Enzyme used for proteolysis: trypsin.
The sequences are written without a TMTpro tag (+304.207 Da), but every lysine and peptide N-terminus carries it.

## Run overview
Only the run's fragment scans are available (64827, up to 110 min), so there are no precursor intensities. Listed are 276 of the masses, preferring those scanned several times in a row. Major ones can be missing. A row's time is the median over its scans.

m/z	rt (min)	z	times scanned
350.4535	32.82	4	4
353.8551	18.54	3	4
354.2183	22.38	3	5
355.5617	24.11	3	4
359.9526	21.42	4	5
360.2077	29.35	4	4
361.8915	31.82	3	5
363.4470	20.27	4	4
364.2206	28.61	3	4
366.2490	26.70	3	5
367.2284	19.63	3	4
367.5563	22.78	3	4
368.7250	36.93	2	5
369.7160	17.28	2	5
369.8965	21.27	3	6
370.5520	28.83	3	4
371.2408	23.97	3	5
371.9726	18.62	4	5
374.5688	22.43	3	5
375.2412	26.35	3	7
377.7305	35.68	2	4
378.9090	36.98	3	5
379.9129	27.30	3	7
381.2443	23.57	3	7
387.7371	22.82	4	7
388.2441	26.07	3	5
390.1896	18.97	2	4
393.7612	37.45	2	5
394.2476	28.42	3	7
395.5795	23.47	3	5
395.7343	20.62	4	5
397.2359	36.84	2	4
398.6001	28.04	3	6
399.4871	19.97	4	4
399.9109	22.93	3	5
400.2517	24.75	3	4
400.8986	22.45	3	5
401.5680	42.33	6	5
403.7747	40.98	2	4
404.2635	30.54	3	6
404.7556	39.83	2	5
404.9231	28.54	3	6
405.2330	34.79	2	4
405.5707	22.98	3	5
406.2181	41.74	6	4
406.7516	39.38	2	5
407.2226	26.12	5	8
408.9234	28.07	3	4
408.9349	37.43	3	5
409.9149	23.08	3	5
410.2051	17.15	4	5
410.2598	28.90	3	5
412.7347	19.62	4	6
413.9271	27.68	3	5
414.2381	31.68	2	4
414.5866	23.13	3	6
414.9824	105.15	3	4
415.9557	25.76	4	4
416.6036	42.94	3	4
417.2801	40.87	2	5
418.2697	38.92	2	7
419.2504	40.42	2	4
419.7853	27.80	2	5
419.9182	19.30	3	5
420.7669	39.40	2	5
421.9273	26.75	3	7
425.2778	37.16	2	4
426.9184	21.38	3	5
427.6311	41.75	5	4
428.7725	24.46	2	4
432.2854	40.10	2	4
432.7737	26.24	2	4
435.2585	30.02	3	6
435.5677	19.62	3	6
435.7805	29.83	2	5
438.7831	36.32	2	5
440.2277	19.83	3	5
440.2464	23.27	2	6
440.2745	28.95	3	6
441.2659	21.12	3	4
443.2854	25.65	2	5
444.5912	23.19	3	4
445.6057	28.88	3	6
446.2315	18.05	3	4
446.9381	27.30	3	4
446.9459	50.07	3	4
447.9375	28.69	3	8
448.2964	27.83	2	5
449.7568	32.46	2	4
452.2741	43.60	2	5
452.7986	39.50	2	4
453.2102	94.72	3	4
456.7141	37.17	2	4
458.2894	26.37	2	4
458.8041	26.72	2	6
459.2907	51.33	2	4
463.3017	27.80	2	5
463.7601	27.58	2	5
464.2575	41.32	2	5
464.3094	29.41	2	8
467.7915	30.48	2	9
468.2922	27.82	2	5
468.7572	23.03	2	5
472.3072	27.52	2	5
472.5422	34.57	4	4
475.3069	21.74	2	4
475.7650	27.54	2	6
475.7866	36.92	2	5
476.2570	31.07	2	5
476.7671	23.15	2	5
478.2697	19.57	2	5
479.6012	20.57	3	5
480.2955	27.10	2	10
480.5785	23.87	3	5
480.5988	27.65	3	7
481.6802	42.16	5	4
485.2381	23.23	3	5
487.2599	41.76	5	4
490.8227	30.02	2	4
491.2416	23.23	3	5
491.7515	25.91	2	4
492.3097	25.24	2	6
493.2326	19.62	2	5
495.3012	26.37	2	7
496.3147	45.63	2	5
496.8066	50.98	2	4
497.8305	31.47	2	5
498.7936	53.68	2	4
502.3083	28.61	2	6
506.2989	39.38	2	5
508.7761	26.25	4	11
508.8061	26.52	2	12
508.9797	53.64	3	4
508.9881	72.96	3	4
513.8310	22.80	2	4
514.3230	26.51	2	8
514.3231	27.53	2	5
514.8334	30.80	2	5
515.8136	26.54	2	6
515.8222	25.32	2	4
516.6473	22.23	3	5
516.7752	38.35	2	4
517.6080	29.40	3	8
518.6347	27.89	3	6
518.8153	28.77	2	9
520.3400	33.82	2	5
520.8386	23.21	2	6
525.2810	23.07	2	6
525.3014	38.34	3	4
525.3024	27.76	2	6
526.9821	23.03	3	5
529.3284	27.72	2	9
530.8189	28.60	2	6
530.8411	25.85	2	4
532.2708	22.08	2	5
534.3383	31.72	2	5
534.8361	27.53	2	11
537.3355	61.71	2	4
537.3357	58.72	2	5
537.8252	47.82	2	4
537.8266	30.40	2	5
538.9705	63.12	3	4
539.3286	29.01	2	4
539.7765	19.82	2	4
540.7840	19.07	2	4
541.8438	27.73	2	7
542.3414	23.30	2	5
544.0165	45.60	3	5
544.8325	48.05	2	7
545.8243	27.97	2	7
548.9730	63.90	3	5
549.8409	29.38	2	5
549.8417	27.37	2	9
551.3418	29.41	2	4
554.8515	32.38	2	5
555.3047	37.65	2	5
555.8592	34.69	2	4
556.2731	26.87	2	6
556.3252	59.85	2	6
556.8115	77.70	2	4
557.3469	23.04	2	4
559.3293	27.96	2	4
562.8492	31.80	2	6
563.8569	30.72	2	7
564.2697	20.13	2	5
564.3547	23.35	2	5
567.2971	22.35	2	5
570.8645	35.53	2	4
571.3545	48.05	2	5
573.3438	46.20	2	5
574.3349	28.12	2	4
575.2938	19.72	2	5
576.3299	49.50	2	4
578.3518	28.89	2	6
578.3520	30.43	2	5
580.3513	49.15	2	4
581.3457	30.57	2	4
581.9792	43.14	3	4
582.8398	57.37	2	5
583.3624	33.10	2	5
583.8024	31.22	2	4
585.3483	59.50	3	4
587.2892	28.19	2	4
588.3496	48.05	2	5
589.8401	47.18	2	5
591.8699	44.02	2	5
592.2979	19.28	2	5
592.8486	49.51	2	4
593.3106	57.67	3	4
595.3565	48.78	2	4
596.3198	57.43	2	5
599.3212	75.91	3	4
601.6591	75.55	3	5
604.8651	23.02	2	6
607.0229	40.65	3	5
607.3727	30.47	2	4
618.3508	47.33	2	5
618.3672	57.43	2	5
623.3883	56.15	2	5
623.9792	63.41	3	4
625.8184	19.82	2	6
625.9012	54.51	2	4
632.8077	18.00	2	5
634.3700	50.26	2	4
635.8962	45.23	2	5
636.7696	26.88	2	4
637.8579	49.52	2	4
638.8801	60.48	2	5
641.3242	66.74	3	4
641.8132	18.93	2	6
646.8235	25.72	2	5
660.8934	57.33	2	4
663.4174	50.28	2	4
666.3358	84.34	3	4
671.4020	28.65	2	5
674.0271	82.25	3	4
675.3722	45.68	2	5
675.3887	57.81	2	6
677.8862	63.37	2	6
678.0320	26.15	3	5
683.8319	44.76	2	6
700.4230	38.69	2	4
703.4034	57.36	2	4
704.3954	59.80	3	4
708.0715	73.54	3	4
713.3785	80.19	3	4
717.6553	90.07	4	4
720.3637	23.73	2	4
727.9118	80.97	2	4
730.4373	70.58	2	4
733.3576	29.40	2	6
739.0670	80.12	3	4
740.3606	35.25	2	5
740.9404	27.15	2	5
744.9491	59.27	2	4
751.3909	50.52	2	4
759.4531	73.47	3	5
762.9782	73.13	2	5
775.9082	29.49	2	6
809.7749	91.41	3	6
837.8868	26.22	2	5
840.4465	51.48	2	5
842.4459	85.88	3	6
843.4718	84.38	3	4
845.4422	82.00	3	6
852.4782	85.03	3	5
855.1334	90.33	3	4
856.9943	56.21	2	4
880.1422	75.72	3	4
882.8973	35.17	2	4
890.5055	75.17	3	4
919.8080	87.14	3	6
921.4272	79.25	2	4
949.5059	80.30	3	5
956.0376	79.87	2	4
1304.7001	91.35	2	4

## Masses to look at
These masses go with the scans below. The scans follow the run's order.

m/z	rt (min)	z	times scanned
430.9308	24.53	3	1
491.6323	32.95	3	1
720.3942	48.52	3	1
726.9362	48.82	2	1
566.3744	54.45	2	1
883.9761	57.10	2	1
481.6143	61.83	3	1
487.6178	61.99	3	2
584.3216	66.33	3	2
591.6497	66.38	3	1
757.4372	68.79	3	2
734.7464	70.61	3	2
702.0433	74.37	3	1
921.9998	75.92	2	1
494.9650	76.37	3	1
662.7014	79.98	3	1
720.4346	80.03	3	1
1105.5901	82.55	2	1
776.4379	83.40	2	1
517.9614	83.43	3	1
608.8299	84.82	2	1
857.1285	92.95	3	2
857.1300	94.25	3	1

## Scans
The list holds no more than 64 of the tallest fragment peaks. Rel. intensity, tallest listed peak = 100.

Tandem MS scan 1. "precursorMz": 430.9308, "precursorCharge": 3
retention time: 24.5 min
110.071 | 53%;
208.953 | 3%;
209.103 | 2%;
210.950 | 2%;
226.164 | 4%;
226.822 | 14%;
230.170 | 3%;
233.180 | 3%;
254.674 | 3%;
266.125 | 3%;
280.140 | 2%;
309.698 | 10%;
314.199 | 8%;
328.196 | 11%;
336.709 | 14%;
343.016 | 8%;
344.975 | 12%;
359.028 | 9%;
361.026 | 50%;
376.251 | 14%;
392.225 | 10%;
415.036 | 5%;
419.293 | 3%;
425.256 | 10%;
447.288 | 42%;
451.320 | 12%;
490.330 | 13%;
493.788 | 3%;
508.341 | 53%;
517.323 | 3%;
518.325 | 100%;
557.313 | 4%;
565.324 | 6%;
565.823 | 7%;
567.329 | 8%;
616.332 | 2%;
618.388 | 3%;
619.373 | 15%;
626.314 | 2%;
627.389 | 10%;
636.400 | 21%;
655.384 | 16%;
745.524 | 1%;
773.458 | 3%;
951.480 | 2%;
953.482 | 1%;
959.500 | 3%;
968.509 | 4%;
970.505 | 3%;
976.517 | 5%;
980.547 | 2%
Peak assignments:
451.320 y1
226.164 y1^2+
508.341 y2
254.674 y2^2+
636.400 y3
773.458 y4
376.251 b1
447.288 b2
518.325 b3
655.384 b4
328.196 b4^2+
392.225 b5^2+
618.388 y3-H2O
619.373 y3-NH3
419.293 a2
490.330 a3
627.389 a4
425.256 prec-NH3^3+
209.103 int(AH)
266.125 int(HQ)
280.140 int(AAH)
110.071 imm(H)
Peptide call: AAAHQGK [0.99]

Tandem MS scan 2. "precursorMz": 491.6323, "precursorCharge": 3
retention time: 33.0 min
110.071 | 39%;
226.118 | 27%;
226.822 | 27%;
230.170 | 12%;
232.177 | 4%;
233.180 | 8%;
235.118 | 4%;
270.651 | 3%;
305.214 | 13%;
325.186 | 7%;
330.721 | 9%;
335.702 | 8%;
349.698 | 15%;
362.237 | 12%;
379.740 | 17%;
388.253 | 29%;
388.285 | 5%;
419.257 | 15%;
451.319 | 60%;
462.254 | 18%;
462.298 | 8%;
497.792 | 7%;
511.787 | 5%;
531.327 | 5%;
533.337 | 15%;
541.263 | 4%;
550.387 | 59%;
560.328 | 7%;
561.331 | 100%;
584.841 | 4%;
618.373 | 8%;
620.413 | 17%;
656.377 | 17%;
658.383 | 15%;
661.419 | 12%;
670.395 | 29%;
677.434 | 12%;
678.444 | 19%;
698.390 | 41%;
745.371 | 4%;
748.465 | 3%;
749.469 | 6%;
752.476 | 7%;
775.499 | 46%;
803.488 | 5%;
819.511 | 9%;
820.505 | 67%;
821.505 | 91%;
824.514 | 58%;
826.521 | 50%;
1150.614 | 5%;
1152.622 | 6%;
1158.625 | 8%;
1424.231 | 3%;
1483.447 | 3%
Peak assignments:
451.319 y1
550.387 y2
678.444 y3
775.499 y4
388.253 y4^2+
419.257 b1
561.331 b3
698.390 b4
349.698 b4^2+
462.254 b6^2+
511.787 b7^2+
661.419 y3-NH3
379.740 y4-NH3^2+
462.298 a2
533.337 a3
670.395 a4
226.118 int(PQ)
235.118 int(HP)
325.186 int(PQV)
110.071 imm(H)
305.214 intact tag
Peptide call: NAAHPQVK [0.99]

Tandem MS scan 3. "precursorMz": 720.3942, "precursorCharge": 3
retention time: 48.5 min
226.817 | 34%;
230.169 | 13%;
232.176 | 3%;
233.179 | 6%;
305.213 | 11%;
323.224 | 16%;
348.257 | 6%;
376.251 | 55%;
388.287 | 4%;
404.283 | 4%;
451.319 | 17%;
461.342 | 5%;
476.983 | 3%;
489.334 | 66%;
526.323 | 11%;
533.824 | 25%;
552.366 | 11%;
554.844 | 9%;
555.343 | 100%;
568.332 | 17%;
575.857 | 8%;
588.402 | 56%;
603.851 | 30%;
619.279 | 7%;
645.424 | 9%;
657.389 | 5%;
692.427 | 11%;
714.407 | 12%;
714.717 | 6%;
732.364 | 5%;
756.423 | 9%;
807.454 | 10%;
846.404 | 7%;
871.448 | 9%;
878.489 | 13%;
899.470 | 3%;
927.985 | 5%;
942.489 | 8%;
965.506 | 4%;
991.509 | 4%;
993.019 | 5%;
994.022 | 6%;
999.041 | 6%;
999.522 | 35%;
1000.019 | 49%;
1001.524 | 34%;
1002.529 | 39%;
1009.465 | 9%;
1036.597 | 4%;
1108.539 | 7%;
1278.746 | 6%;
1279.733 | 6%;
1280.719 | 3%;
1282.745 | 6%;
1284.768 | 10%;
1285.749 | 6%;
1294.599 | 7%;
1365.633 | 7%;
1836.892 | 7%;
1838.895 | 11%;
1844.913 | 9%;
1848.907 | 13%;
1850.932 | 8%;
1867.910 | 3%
Peak assignments:
619.279 y6
732.364 y7
846.404 y8
1009.465 y9
1108.539 y10
1294.599 y12
1365.633 y13
899.470 y14^2+
526.323 b5^2+
575.857 b6^2+
657.389 b7^2+
714.407 b8^2+
993.019 b14^2+
714.717 prec-NH3^3+
305.213 intact tag
Peptide call: GKAGEVYNLGGNSER [0.90]

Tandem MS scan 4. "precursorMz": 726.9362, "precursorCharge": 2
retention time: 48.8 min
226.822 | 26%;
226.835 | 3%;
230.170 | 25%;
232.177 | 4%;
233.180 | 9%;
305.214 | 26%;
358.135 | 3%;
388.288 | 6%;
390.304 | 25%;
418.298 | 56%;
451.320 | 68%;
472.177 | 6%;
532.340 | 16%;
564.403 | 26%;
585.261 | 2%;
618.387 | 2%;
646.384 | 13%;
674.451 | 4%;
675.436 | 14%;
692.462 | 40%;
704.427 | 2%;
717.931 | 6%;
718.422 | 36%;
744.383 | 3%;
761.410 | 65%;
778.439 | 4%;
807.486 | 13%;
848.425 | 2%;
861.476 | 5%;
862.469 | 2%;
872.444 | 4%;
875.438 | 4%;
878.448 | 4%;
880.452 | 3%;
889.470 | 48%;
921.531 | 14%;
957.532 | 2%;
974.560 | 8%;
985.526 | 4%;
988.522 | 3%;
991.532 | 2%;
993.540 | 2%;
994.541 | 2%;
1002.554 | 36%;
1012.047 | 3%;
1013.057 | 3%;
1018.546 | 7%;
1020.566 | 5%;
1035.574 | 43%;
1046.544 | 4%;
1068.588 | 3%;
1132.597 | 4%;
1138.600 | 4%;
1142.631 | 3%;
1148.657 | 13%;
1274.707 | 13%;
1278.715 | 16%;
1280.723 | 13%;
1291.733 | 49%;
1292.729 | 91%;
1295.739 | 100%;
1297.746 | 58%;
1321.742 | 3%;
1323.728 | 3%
Peak assignments:
451.320 y1
564.403 y2
692.462 y3
807.486 y4
921.531 y5
1035.574 y6
418.298 b1
532.340 b2
646.384 b3
761.410 b4
889.470 b5
1002.554 b6
674.451 y3-H2O
675.436 y3-NH3
1018.546 y6-NH3
744.383 b4-NH3
872.444 b5-NH3
985.526 b6-NH3
390.304 a1
618.387 a3
861.476 a5
974.560 a6
717.931 prec-H2O^2+
718.422 prec-NH3^2+
358.135 int(NDQ)
472.177 int(NNDQ)
305.214 intact tag
Peptide call: INNDQIK [0.99]

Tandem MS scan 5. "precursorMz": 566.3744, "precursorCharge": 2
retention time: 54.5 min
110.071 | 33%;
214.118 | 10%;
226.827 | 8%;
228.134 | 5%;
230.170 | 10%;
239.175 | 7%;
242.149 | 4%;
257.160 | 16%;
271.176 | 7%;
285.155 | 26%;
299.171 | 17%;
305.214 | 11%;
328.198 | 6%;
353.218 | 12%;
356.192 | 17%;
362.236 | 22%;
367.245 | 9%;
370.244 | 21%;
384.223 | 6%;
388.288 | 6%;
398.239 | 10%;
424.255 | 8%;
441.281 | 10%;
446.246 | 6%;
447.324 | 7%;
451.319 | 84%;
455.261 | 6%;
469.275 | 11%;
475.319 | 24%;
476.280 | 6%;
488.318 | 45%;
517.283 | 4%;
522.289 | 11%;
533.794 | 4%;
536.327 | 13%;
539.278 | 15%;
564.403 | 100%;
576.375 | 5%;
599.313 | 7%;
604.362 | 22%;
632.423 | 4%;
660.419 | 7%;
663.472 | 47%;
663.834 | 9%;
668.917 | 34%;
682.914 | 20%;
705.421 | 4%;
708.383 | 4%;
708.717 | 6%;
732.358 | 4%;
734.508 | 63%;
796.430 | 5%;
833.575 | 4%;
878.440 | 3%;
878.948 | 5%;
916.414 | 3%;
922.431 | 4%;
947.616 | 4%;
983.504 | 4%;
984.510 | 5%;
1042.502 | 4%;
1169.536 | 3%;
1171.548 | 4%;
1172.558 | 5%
Peak assignments: no ion series assigned
Peptide call: unknown

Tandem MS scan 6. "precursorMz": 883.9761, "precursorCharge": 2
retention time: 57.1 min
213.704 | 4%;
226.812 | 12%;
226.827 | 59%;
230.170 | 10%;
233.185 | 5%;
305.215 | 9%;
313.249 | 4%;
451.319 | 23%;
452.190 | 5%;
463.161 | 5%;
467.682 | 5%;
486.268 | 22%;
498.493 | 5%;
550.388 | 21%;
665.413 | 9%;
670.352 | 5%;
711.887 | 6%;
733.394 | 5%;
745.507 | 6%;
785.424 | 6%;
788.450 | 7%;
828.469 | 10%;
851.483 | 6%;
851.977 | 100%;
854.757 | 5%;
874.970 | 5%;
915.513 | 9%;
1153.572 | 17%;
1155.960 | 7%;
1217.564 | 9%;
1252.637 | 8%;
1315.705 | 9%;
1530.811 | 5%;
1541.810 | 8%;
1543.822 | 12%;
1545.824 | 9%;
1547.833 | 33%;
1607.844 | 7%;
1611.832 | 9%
Peak assignments:
451.319 y1
550.388 y2
665.413 y3
828.469 y4
915.513 y5
1315.705 y9
1217.564 b8
788.450 b5-CH4SO
1153.572 b8-CH4SO
1252.637 b9-CH4SO
851.977 prec-CH4SO^2+
874.970 prec-H2O^2+
305.215 intact tag
Peptide call: M[+15.9949]TGLESYDVK [0.99]

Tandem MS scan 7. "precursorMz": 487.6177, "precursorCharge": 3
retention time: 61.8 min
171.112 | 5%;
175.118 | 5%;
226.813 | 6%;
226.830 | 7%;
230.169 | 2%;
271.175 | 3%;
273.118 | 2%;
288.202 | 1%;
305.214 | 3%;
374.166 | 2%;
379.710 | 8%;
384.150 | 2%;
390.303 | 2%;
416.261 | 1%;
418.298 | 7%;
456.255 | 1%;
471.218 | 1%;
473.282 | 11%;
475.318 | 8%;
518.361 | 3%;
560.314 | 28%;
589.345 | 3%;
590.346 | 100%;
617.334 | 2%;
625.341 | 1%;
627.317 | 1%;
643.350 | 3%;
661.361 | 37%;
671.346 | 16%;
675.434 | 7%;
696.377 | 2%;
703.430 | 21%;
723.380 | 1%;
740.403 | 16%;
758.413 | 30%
Peak assignments:
175.118 y1
288.202 y2
416.261 y3
473.282 y4
560.314 y5
661.361 y6
758.413 y7
379.710 y7^2+
418.298 b1
475.318 b2
590.346 b3
703.430 b4
271.175 y2-NH3
456.255 y4-NH3
643.350 y6-H2O
740.403 y7-H2O
390.303 a1
675.434 a4
273.118 int(SGQ)
374.166 int(TSGQ)
471.218 int(PTSGQ)
305.214 intact tag
Peptide call: LGDLPTSGQIR [0.99]

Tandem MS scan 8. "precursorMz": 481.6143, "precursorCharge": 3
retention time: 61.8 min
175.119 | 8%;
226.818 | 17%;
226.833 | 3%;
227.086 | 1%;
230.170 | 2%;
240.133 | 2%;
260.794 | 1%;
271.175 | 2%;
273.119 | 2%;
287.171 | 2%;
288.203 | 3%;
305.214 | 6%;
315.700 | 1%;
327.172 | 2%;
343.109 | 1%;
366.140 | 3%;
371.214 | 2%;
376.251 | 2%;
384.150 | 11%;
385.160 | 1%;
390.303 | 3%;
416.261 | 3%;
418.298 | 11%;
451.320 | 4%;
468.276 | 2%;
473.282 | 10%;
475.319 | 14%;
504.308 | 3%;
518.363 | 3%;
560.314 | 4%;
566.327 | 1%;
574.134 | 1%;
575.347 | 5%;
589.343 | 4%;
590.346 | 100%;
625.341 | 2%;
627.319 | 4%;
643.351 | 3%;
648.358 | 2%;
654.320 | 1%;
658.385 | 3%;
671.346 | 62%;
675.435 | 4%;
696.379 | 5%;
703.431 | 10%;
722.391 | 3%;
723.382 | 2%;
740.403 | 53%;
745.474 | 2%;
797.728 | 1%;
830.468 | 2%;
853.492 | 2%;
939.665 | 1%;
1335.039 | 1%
Compared with scan 7, the neutral mass is about 18.01 Da lighter. Shared peaks include that scan's b2, b3, b4, y1, y2, y3, y4 and y5. Moved by the same mass: scan 7's y6 to 643.351, y7 to 740.403.
Peak assignments:
175.119 y1
288.203 y2
416.261 y3
473.282 y4
560.314 y5
643.351 y6
740.403 y7
853.492 y8
418.298 b1
475.319 b2
590.346 b3
703.431 b4
271.175 y2-NH3
625.341 y6-H2O
722.391 y7-H2O
723.382 y7-NH3
390.303 a1
675.435 a4
273.119 int(SGQ)
305.214 intact tag
Peptide call: LGDLPT[-18.0106]SGQIR [0.90]

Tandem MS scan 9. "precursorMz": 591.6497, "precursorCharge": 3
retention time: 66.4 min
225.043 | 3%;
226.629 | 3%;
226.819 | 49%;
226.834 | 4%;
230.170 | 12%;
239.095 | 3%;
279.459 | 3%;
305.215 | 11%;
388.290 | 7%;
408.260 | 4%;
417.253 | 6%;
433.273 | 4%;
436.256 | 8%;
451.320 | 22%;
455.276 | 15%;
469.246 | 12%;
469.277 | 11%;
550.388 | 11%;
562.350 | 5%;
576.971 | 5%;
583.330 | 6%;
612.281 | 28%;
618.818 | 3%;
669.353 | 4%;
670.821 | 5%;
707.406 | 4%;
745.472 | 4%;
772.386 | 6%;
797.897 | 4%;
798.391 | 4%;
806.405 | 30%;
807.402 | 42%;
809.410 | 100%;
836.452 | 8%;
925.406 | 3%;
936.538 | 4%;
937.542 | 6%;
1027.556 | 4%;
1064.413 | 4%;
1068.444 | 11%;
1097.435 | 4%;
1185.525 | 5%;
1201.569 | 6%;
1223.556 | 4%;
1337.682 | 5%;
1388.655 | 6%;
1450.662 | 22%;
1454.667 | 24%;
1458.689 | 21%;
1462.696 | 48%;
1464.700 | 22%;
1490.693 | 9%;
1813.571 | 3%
Peak assignments:
451.320 y1
550.388 y2
469.246 y5^2+
618.818 y8^2+
1337.682 y9
669.353 y9^2+
436.256 b1
707.406 b4
836.452 b5
1223.556 b8
408.260 a1
305.215 intact tag
Peptide call: MTGLESYDVK and a sodium ion in place of a proton (+21.982 Da), position not fixed by the fragments [0.40]

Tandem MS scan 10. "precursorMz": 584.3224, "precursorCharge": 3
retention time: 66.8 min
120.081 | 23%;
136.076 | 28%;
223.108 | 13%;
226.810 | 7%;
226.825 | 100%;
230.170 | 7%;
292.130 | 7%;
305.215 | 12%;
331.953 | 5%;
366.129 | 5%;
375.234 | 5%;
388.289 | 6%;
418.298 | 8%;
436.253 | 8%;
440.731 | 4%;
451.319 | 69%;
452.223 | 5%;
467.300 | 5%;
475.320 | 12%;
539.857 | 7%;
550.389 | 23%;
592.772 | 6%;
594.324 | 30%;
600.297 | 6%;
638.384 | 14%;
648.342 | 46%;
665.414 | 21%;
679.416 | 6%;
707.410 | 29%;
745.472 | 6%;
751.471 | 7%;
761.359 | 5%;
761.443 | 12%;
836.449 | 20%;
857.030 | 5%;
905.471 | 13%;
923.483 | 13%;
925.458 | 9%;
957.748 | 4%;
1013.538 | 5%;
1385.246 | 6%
Against scan 6, the neutral mass is about 15.99 Da lighter. The peaks in common include that scan's y1, y2 and y3.
Peak assignments:
451.319 y1
550.389 y2
665.414 y3
436.253 b1
594.324 b3
707.410 b4
836.449 b5
923.483 b6
905.471 b6-H2O
679.416 a4
366.129 int(SYD)
136.076 imm(Y)
305.215 intact tag
Peptide call: MTGLESYDVK [0.99]

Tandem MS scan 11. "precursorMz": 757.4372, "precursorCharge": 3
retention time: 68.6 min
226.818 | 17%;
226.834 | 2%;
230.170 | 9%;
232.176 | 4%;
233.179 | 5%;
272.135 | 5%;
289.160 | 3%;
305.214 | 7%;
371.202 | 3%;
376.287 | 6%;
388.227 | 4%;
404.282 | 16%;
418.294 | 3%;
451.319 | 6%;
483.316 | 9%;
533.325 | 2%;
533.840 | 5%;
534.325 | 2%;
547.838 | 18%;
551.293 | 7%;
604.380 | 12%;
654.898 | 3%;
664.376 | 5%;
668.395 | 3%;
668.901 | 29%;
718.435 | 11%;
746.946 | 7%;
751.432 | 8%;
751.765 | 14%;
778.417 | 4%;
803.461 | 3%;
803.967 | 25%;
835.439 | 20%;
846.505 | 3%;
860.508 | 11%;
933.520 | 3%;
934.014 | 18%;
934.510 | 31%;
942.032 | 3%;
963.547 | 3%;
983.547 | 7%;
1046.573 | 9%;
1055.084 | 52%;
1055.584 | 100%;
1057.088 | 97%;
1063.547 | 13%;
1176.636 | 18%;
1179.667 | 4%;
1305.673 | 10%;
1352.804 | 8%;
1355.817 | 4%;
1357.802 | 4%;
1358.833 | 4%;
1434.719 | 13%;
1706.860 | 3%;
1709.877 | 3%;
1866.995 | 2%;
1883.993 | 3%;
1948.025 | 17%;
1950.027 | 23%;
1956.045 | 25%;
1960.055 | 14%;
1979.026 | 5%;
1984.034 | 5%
Peak assignments:
289.160 y2
388.227 y3
551.293 y4
664.376 y5
778.417 y6
835.439 y7
934.510 y8
1063.547 y9
1176.636 y10
1305.673 y11
1434.719 y12
934.014 y13^2+
404.282 b1
483.316 b3^2+
547.838 b4^2+
604.380 b5^2+
668.901 b6^2+
718.435 b7^2+
746.946 b8^2+
803.967 b9^2+
860.508 b10^2+
942.032 b11^2+
272.135 y2-NH3
371.202 y3-NH3
933.520 b11-NH3^2+
376.287 a1
751.432 prec-H2O^3+
751.765 prec-NH3^3+
305.214 intact tag
Peptide call: VKEELEVGNLYVNR [0.99]

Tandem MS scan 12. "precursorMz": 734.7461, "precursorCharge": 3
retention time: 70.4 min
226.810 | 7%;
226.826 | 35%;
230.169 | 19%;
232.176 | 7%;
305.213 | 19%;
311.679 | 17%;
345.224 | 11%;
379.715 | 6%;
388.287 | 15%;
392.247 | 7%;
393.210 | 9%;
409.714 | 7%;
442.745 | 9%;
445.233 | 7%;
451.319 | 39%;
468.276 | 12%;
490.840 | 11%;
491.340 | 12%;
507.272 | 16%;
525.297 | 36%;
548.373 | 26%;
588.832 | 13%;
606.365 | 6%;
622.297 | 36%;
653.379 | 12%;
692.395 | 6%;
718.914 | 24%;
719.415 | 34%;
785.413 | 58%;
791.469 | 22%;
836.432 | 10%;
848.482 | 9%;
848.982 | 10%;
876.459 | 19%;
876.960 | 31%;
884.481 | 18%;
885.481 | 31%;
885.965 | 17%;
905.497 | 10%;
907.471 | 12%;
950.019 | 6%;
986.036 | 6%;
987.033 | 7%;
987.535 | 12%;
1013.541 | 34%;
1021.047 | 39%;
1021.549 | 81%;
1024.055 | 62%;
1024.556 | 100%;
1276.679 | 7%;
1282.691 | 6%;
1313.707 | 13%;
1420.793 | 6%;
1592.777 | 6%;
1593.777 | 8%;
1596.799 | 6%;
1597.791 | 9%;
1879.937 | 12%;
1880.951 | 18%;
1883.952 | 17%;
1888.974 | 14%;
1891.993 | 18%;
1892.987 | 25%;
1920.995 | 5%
Peak assignments:
451.319 y1
653.379 y3
848.482 y12^2+
392.247 b1
507.272 b2
622.297 b3
836.432 b5
907.471 b6
588.832 b8^2+
876.459 b13^2+
305.213 intact tag
848.982 y12^2+ isotope
876.960 b13^2+ isotope
Peptide call: SN[+0.9840]DITALRPYLSDK [0.80]

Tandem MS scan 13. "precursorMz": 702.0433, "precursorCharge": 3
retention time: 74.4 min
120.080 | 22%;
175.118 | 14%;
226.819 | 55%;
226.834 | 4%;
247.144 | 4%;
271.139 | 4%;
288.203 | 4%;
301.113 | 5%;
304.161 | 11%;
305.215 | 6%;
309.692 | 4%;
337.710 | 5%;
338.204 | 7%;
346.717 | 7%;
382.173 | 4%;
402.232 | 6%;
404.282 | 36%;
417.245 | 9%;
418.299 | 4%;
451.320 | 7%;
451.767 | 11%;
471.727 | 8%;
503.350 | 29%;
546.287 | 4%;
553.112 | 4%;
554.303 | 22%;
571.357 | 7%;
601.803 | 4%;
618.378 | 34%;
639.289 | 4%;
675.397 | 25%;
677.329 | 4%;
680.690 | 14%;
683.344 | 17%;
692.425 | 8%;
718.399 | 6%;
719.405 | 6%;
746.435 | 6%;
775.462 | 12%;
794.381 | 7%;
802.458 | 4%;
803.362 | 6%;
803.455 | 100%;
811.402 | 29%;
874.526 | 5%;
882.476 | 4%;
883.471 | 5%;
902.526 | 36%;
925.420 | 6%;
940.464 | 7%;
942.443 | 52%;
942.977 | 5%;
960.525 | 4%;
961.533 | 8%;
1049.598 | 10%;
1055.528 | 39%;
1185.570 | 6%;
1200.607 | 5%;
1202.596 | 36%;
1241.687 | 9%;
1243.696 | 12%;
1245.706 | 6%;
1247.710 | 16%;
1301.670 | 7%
Peak assignments:
175.118 y1
304.161 y2
417.245 y3
554.303 y4
683.344 y5
811.402 y6
942.443 y7
471.727 y7^2+
1055.528 y8
1202.596 y9
601.803 y9^2+
1301.670 y10
404.282 b1
503.350 b2
618.378 b3
675.397 b4
803.455 b5
902.526 b6
1049.598 b7
794.381 y6-NH3
925.420 y7-NH3
1185.570 y9-NH3
775.462 a5
874.526 a6
247.144 int(VF)
301.113 int(DGQ)
120.080 imm(F)
305.215 intact tag
Peptide call: VVDGQVFLMQEHLER [0.99]

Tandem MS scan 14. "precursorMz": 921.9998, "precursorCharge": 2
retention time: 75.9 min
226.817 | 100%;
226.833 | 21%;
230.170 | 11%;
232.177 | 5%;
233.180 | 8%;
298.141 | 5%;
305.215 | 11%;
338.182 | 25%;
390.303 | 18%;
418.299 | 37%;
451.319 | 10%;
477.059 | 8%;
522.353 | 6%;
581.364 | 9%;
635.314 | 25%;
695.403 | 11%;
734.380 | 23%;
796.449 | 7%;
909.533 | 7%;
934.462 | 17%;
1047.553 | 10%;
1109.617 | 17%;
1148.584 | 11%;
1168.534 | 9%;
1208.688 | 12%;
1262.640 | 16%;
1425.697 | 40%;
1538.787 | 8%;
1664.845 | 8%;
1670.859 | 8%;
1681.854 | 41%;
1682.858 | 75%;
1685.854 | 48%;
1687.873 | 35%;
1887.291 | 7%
Peak assignments:
338.182 y2
635.314 y5
734.380 y6
934.462 y8
1047.553 y9
1148.584 y10
1262.640 y11
1425.697 y12
418.299 b1
581.364 b2
695.403 b3
796.449 b4
909.533 b5
1109.617 b7
1208.688 b8
390.303 a1
298.141 int(PAE)
305.215 intact tag
Peptide call: IYNTLAEVPAEYR [0.99]

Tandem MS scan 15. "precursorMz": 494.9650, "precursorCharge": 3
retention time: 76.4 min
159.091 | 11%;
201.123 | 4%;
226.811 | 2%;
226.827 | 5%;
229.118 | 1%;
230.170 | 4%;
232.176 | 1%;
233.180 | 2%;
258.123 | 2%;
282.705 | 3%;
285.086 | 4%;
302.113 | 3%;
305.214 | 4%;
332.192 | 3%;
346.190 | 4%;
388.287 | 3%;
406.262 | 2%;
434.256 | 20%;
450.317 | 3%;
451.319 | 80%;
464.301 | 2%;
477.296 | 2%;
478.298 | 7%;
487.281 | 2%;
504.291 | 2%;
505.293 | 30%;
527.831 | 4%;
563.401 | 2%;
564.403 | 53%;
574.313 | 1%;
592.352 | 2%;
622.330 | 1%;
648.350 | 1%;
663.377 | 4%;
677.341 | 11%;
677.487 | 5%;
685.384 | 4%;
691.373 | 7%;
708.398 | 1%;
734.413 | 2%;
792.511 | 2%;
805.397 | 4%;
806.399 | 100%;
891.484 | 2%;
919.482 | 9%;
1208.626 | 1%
Peak assignments:
451.319 y1
564.403 y2
282.705 y2^2+
677.487 y3
792.511 y4
434.256 b1
505.293 b2
691.373 b3
806.399 b4
919.482 b5
487.281 b2-H2O
406.262 a1
477.296 a2
663.377 a3
891.484 a5
201.123 int(DI-CO)
229.118 int(DI)
258.123 int(AW)
302.113 int(WD)
159.091 imm(W)
305.214 intact tag
Peptide call: EAWDIIK [0.99]

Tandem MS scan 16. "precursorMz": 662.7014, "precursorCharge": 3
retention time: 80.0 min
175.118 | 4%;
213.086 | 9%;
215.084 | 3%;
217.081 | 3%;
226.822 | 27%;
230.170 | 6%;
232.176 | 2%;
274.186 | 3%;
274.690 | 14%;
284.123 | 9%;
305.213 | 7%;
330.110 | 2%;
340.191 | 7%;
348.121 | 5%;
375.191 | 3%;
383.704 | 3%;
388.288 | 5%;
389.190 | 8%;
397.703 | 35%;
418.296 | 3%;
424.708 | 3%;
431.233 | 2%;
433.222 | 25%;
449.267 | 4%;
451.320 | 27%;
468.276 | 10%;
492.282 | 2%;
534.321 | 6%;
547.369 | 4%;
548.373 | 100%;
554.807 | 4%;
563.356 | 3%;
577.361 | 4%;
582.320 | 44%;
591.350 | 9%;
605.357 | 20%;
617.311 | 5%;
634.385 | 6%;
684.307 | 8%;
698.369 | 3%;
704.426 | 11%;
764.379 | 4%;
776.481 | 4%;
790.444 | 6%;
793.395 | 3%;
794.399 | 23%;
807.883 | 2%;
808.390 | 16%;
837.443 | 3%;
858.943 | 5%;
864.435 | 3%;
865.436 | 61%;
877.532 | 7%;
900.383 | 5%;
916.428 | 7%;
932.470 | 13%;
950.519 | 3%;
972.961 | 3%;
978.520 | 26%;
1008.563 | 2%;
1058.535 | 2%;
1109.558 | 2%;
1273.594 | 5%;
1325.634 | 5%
Peak assignments:
451.320 y1
548.373 y2
274.690 y2^2+
776.481 y4
877.532 y5
1008.563 y6
468.276 b1
582.320 b2
794.399 b4
865.436 b5
978.520 b6
1109.558 b7
1325.634 b9
837.443 a5
950.519 a6
213.086 int(PD)
217.081 int(TD)
284.123 int(PDA)
330.110 int(MTD-H2O)
348.121 int(MTD)
305.213 intact tag
Peptide call: YNPDALMTDLPK [0.99]

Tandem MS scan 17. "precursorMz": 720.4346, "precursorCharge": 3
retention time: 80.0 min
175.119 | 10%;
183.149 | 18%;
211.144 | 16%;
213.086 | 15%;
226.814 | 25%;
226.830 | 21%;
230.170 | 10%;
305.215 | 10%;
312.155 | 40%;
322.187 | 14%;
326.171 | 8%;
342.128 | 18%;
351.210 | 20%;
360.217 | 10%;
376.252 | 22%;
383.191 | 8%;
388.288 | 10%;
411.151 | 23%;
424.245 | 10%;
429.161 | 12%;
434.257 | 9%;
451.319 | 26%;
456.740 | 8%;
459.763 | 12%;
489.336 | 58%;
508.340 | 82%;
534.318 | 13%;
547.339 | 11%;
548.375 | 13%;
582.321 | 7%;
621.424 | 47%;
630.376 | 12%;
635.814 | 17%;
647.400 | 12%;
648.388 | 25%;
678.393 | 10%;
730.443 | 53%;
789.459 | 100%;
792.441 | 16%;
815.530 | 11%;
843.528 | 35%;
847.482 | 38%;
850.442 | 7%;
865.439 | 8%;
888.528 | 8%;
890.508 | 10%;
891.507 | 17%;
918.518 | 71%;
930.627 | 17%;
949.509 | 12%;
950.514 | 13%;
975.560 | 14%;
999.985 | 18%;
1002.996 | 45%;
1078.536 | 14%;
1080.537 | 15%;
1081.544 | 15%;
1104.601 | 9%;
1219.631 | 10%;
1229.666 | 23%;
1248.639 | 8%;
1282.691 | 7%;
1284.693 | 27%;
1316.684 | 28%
Peak assignments:
451.319 y1
508.340 y2
621.424 y3
930.627 y6
434.257 b1
547.339 b2
648.388 b3
847.482 b5
918.518 b6
1229.666 b9
630.376 b3-H2O
312.155 int(PVD)
326.171 int(DPI)
383.191 int(APVD)
305.215 intact tag
Peptide call: Q[+0.9840]LTAQAPVDPIVLGK [0.99]

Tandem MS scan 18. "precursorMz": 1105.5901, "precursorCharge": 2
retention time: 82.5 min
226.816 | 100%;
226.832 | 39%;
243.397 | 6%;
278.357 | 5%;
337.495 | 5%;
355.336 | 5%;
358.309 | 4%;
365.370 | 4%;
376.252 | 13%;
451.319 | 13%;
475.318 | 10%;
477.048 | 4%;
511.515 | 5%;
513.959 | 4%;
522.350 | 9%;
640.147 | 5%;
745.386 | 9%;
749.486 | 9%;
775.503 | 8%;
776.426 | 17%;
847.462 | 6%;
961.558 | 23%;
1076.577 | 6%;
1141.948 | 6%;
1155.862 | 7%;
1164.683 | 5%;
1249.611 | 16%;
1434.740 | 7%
Peak assignments:
451.319 y1
522.350 y2
749.486 y4
961.558 y6
1076.577 y7
1434.740 y10
376.252 b1
475.318 b2
776.426 b4
847.462 b5
1249.611 b8
Peptide call: AVWDAWTDPDQVAK [0.99]

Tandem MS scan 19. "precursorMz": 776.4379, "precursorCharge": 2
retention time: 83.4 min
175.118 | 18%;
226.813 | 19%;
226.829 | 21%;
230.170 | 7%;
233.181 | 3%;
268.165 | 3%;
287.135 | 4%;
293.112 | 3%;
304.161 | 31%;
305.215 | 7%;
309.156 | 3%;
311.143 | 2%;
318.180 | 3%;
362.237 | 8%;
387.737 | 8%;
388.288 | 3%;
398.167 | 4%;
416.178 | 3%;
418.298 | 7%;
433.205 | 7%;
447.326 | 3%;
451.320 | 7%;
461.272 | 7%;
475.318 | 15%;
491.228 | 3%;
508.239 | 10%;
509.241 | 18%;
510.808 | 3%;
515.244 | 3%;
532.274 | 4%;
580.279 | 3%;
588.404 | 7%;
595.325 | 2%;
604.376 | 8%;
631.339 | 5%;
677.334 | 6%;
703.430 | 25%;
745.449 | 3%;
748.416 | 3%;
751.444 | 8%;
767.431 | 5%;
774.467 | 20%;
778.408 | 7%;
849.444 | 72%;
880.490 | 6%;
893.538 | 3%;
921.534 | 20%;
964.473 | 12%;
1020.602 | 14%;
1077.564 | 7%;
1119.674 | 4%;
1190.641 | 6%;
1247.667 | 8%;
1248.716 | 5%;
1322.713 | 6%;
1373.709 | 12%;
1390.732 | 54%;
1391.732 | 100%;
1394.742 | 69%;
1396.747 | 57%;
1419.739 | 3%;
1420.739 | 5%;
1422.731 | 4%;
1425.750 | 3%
Peak assignments:
175.118 y1
304.161 y2
433.205 y3
532.274 y4
631.339 y5
778.408 y6
849.444 y7
964.473 y8
1077.564 y9
1190.641 y10
362.237 b1
475.318 b2
588.404 b3
703.430 b4
774.467 b5
921.534 b6
1020.602 b7
1119.674 b8
1248.716 b9
287.135 y2-NH3
416.178 y3-NH3
515.244 y4-NH3
447.326 a2
893.538 a6
767.431 prec-H2O^2+
318.180 int(AFV)
305.215 intact tag
Peptide call: GLIDAFVVEER [0.99]

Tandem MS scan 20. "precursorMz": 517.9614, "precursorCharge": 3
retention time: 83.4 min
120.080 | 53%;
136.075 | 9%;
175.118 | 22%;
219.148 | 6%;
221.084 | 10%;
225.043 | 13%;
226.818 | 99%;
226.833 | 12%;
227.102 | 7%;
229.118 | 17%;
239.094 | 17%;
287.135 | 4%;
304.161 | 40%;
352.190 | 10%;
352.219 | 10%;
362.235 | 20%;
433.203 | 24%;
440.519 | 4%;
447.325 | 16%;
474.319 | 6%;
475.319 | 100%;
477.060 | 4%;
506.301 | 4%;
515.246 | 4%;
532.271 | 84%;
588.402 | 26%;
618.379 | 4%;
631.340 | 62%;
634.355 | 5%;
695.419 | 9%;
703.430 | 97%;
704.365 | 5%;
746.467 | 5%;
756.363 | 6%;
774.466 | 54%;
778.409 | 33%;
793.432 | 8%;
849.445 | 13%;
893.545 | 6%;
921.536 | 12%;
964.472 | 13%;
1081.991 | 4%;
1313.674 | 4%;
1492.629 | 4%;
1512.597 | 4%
Same neutral mass as scan 19, at another charge and at about the same time. Shared peaks include scan 19's y1, y2, y3, y4, y5, y6, y7 and y8.
Peak assignments:
175.118 y1
304.161 y2
433.203 y3
532.271 y4
631.340 y5
778.409 y6
849.445 y7
964.472 y8
362.235 b1
475.319 b2
588.402 b3
703.430 b4
774.466 b5
921.536 b6
287.135 y2-NH3
515.246 y4-NH3
447.325 a2
746.467 a5
893.545 a6
229.118 int(ID)
120.080 imm(F)
Peptide call: GLIDAFVVEER [0.99]

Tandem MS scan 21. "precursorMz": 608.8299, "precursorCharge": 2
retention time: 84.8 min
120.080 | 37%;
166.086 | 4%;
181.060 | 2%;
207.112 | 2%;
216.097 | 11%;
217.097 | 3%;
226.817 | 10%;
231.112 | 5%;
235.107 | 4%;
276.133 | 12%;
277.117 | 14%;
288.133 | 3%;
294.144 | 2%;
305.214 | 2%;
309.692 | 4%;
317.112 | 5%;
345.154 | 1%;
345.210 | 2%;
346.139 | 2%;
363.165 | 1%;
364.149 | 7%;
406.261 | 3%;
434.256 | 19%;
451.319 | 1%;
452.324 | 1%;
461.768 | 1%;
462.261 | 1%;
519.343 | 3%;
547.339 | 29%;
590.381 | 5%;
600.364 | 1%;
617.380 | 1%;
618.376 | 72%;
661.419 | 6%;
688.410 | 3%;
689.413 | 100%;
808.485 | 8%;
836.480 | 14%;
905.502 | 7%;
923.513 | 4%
Peak assignments:
166.086 y1
294.144 y2
434.256 b1
547.339 b2
618.376 b3
689.413 b4
836.480 b5
923.513 b6
276.133 y2-H2O
277.117 y2-NH3
363.165 y3-H2O
364.149 y3-NH3
600.364 b3-H2O
905.502 b6-H2O
406.261 a1
519.343 a2
590.381 a3
661.419 a4
808.485 a5
207.112 int(FS-CO)
216.097 int(SQ)
217.097 int(FS-H2O)
235.107 int(FS)
120.080 imm(F)
305.214 intact tag
Peptide call: ELAAFSQF [0.99]

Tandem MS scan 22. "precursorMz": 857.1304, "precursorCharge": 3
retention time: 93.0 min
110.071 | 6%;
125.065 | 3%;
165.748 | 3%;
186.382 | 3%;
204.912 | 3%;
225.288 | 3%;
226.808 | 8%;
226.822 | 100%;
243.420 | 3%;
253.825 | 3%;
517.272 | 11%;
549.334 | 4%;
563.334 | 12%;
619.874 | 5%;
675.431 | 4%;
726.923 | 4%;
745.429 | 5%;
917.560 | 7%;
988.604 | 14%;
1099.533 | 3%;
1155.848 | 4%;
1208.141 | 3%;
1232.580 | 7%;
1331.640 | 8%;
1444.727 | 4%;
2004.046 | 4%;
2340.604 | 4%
Peak assignments:
517.272 y4
1232.580 y11
1331.640 y12
1444.727 y13
675.431 b4
917.560 b6
988.604 b7
563.334 b8^2+
619.874 b9^2+
726.923 b11^2+
1099.533 y10-H2O
110.071 imm(H)
Peptide call: VAVTELAHIVDETLAAN[+0.9840]NLDR [0.85]

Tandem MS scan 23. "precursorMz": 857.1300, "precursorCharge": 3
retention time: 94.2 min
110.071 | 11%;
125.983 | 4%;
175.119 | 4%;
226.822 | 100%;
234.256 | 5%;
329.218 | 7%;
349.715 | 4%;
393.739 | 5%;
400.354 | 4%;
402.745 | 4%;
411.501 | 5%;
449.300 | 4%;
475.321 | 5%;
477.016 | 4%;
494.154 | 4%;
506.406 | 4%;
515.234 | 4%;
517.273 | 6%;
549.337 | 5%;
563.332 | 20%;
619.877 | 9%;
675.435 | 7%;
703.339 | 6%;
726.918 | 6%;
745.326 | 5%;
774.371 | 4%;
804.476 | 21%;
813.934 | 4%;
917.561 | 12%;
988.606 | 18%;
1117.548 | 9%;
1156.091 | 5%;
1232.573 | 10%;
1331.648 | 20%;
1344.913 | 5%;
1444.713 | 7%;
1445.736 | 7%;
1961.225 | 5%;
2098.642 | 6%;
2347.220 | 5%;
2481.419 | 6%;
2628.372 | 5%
The same precursor as scan 22. Recurring here: scan 22's b7, b8^2+, b9^2+, b11^2+, y4, y11, y12 and y13.
Peak assignments:
175.119 y1
517.273 y4
703.339 y6
774.371 y7
1117.548 y10
1232.573 y11
1331.648 y12
1444.713 y13
475.321 b2
675.435 b4
804.476 b5
917.561 b6
988.606 b7
563.332 b8^2+
619.877 b9^2+
726.918 b11^2+
110.071 imm(H)
Peptide call: VAVTELAHIVDETLAAN[+0.9840]NLDR [0.95]

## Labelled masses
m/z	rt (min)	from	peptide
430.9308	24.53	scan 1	AAAHQGK
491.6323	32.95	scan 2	NAAHPQVK
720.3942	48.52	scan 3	GKAGEVYNLGGNSER
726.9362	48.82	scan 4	INNDQIK
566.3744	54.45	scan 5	unknown
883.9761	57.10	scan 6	M[+15.9949]TGLESYDVK
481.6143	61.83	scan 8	LGDLPT[-18.0106]SGQIR
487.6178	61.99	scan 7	LGDLPTSGQIR
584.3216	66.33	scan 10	MTGLESYDVK
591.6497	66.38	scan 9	MTGLESYDVK with a sodium ion in place of a proton (+21.982 Da) (unlocalised) (only a guess)
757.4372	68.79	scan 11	VKEELEVGNLYVNR
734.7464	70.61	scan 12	SN[+0.9840]DITALRPYLSDK (uncertain)
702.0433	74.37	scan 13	VVDGQVFLMQEHLER
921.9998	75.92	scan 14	IYNTLAEVPAEYR
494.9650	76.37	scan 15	EAWDIIK
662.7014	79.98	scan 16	YNPDALMTDLPK
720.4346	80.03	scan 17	Q[+0.9840]LTAQAPVDPIVLGK
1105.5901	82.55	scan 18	AVWDAWTDPDQVAK
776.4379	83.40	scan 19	GLIDAFVVEER
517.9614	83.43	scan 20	GLIDAFVVEER
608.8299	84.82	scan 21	ELAAFSQF
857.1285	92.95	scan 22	VAVTELAHIVDETLAAN[+0.9840]NLDR
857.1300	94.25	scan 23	VAVTELAHIVDETLAAN[+0.9840]NLDR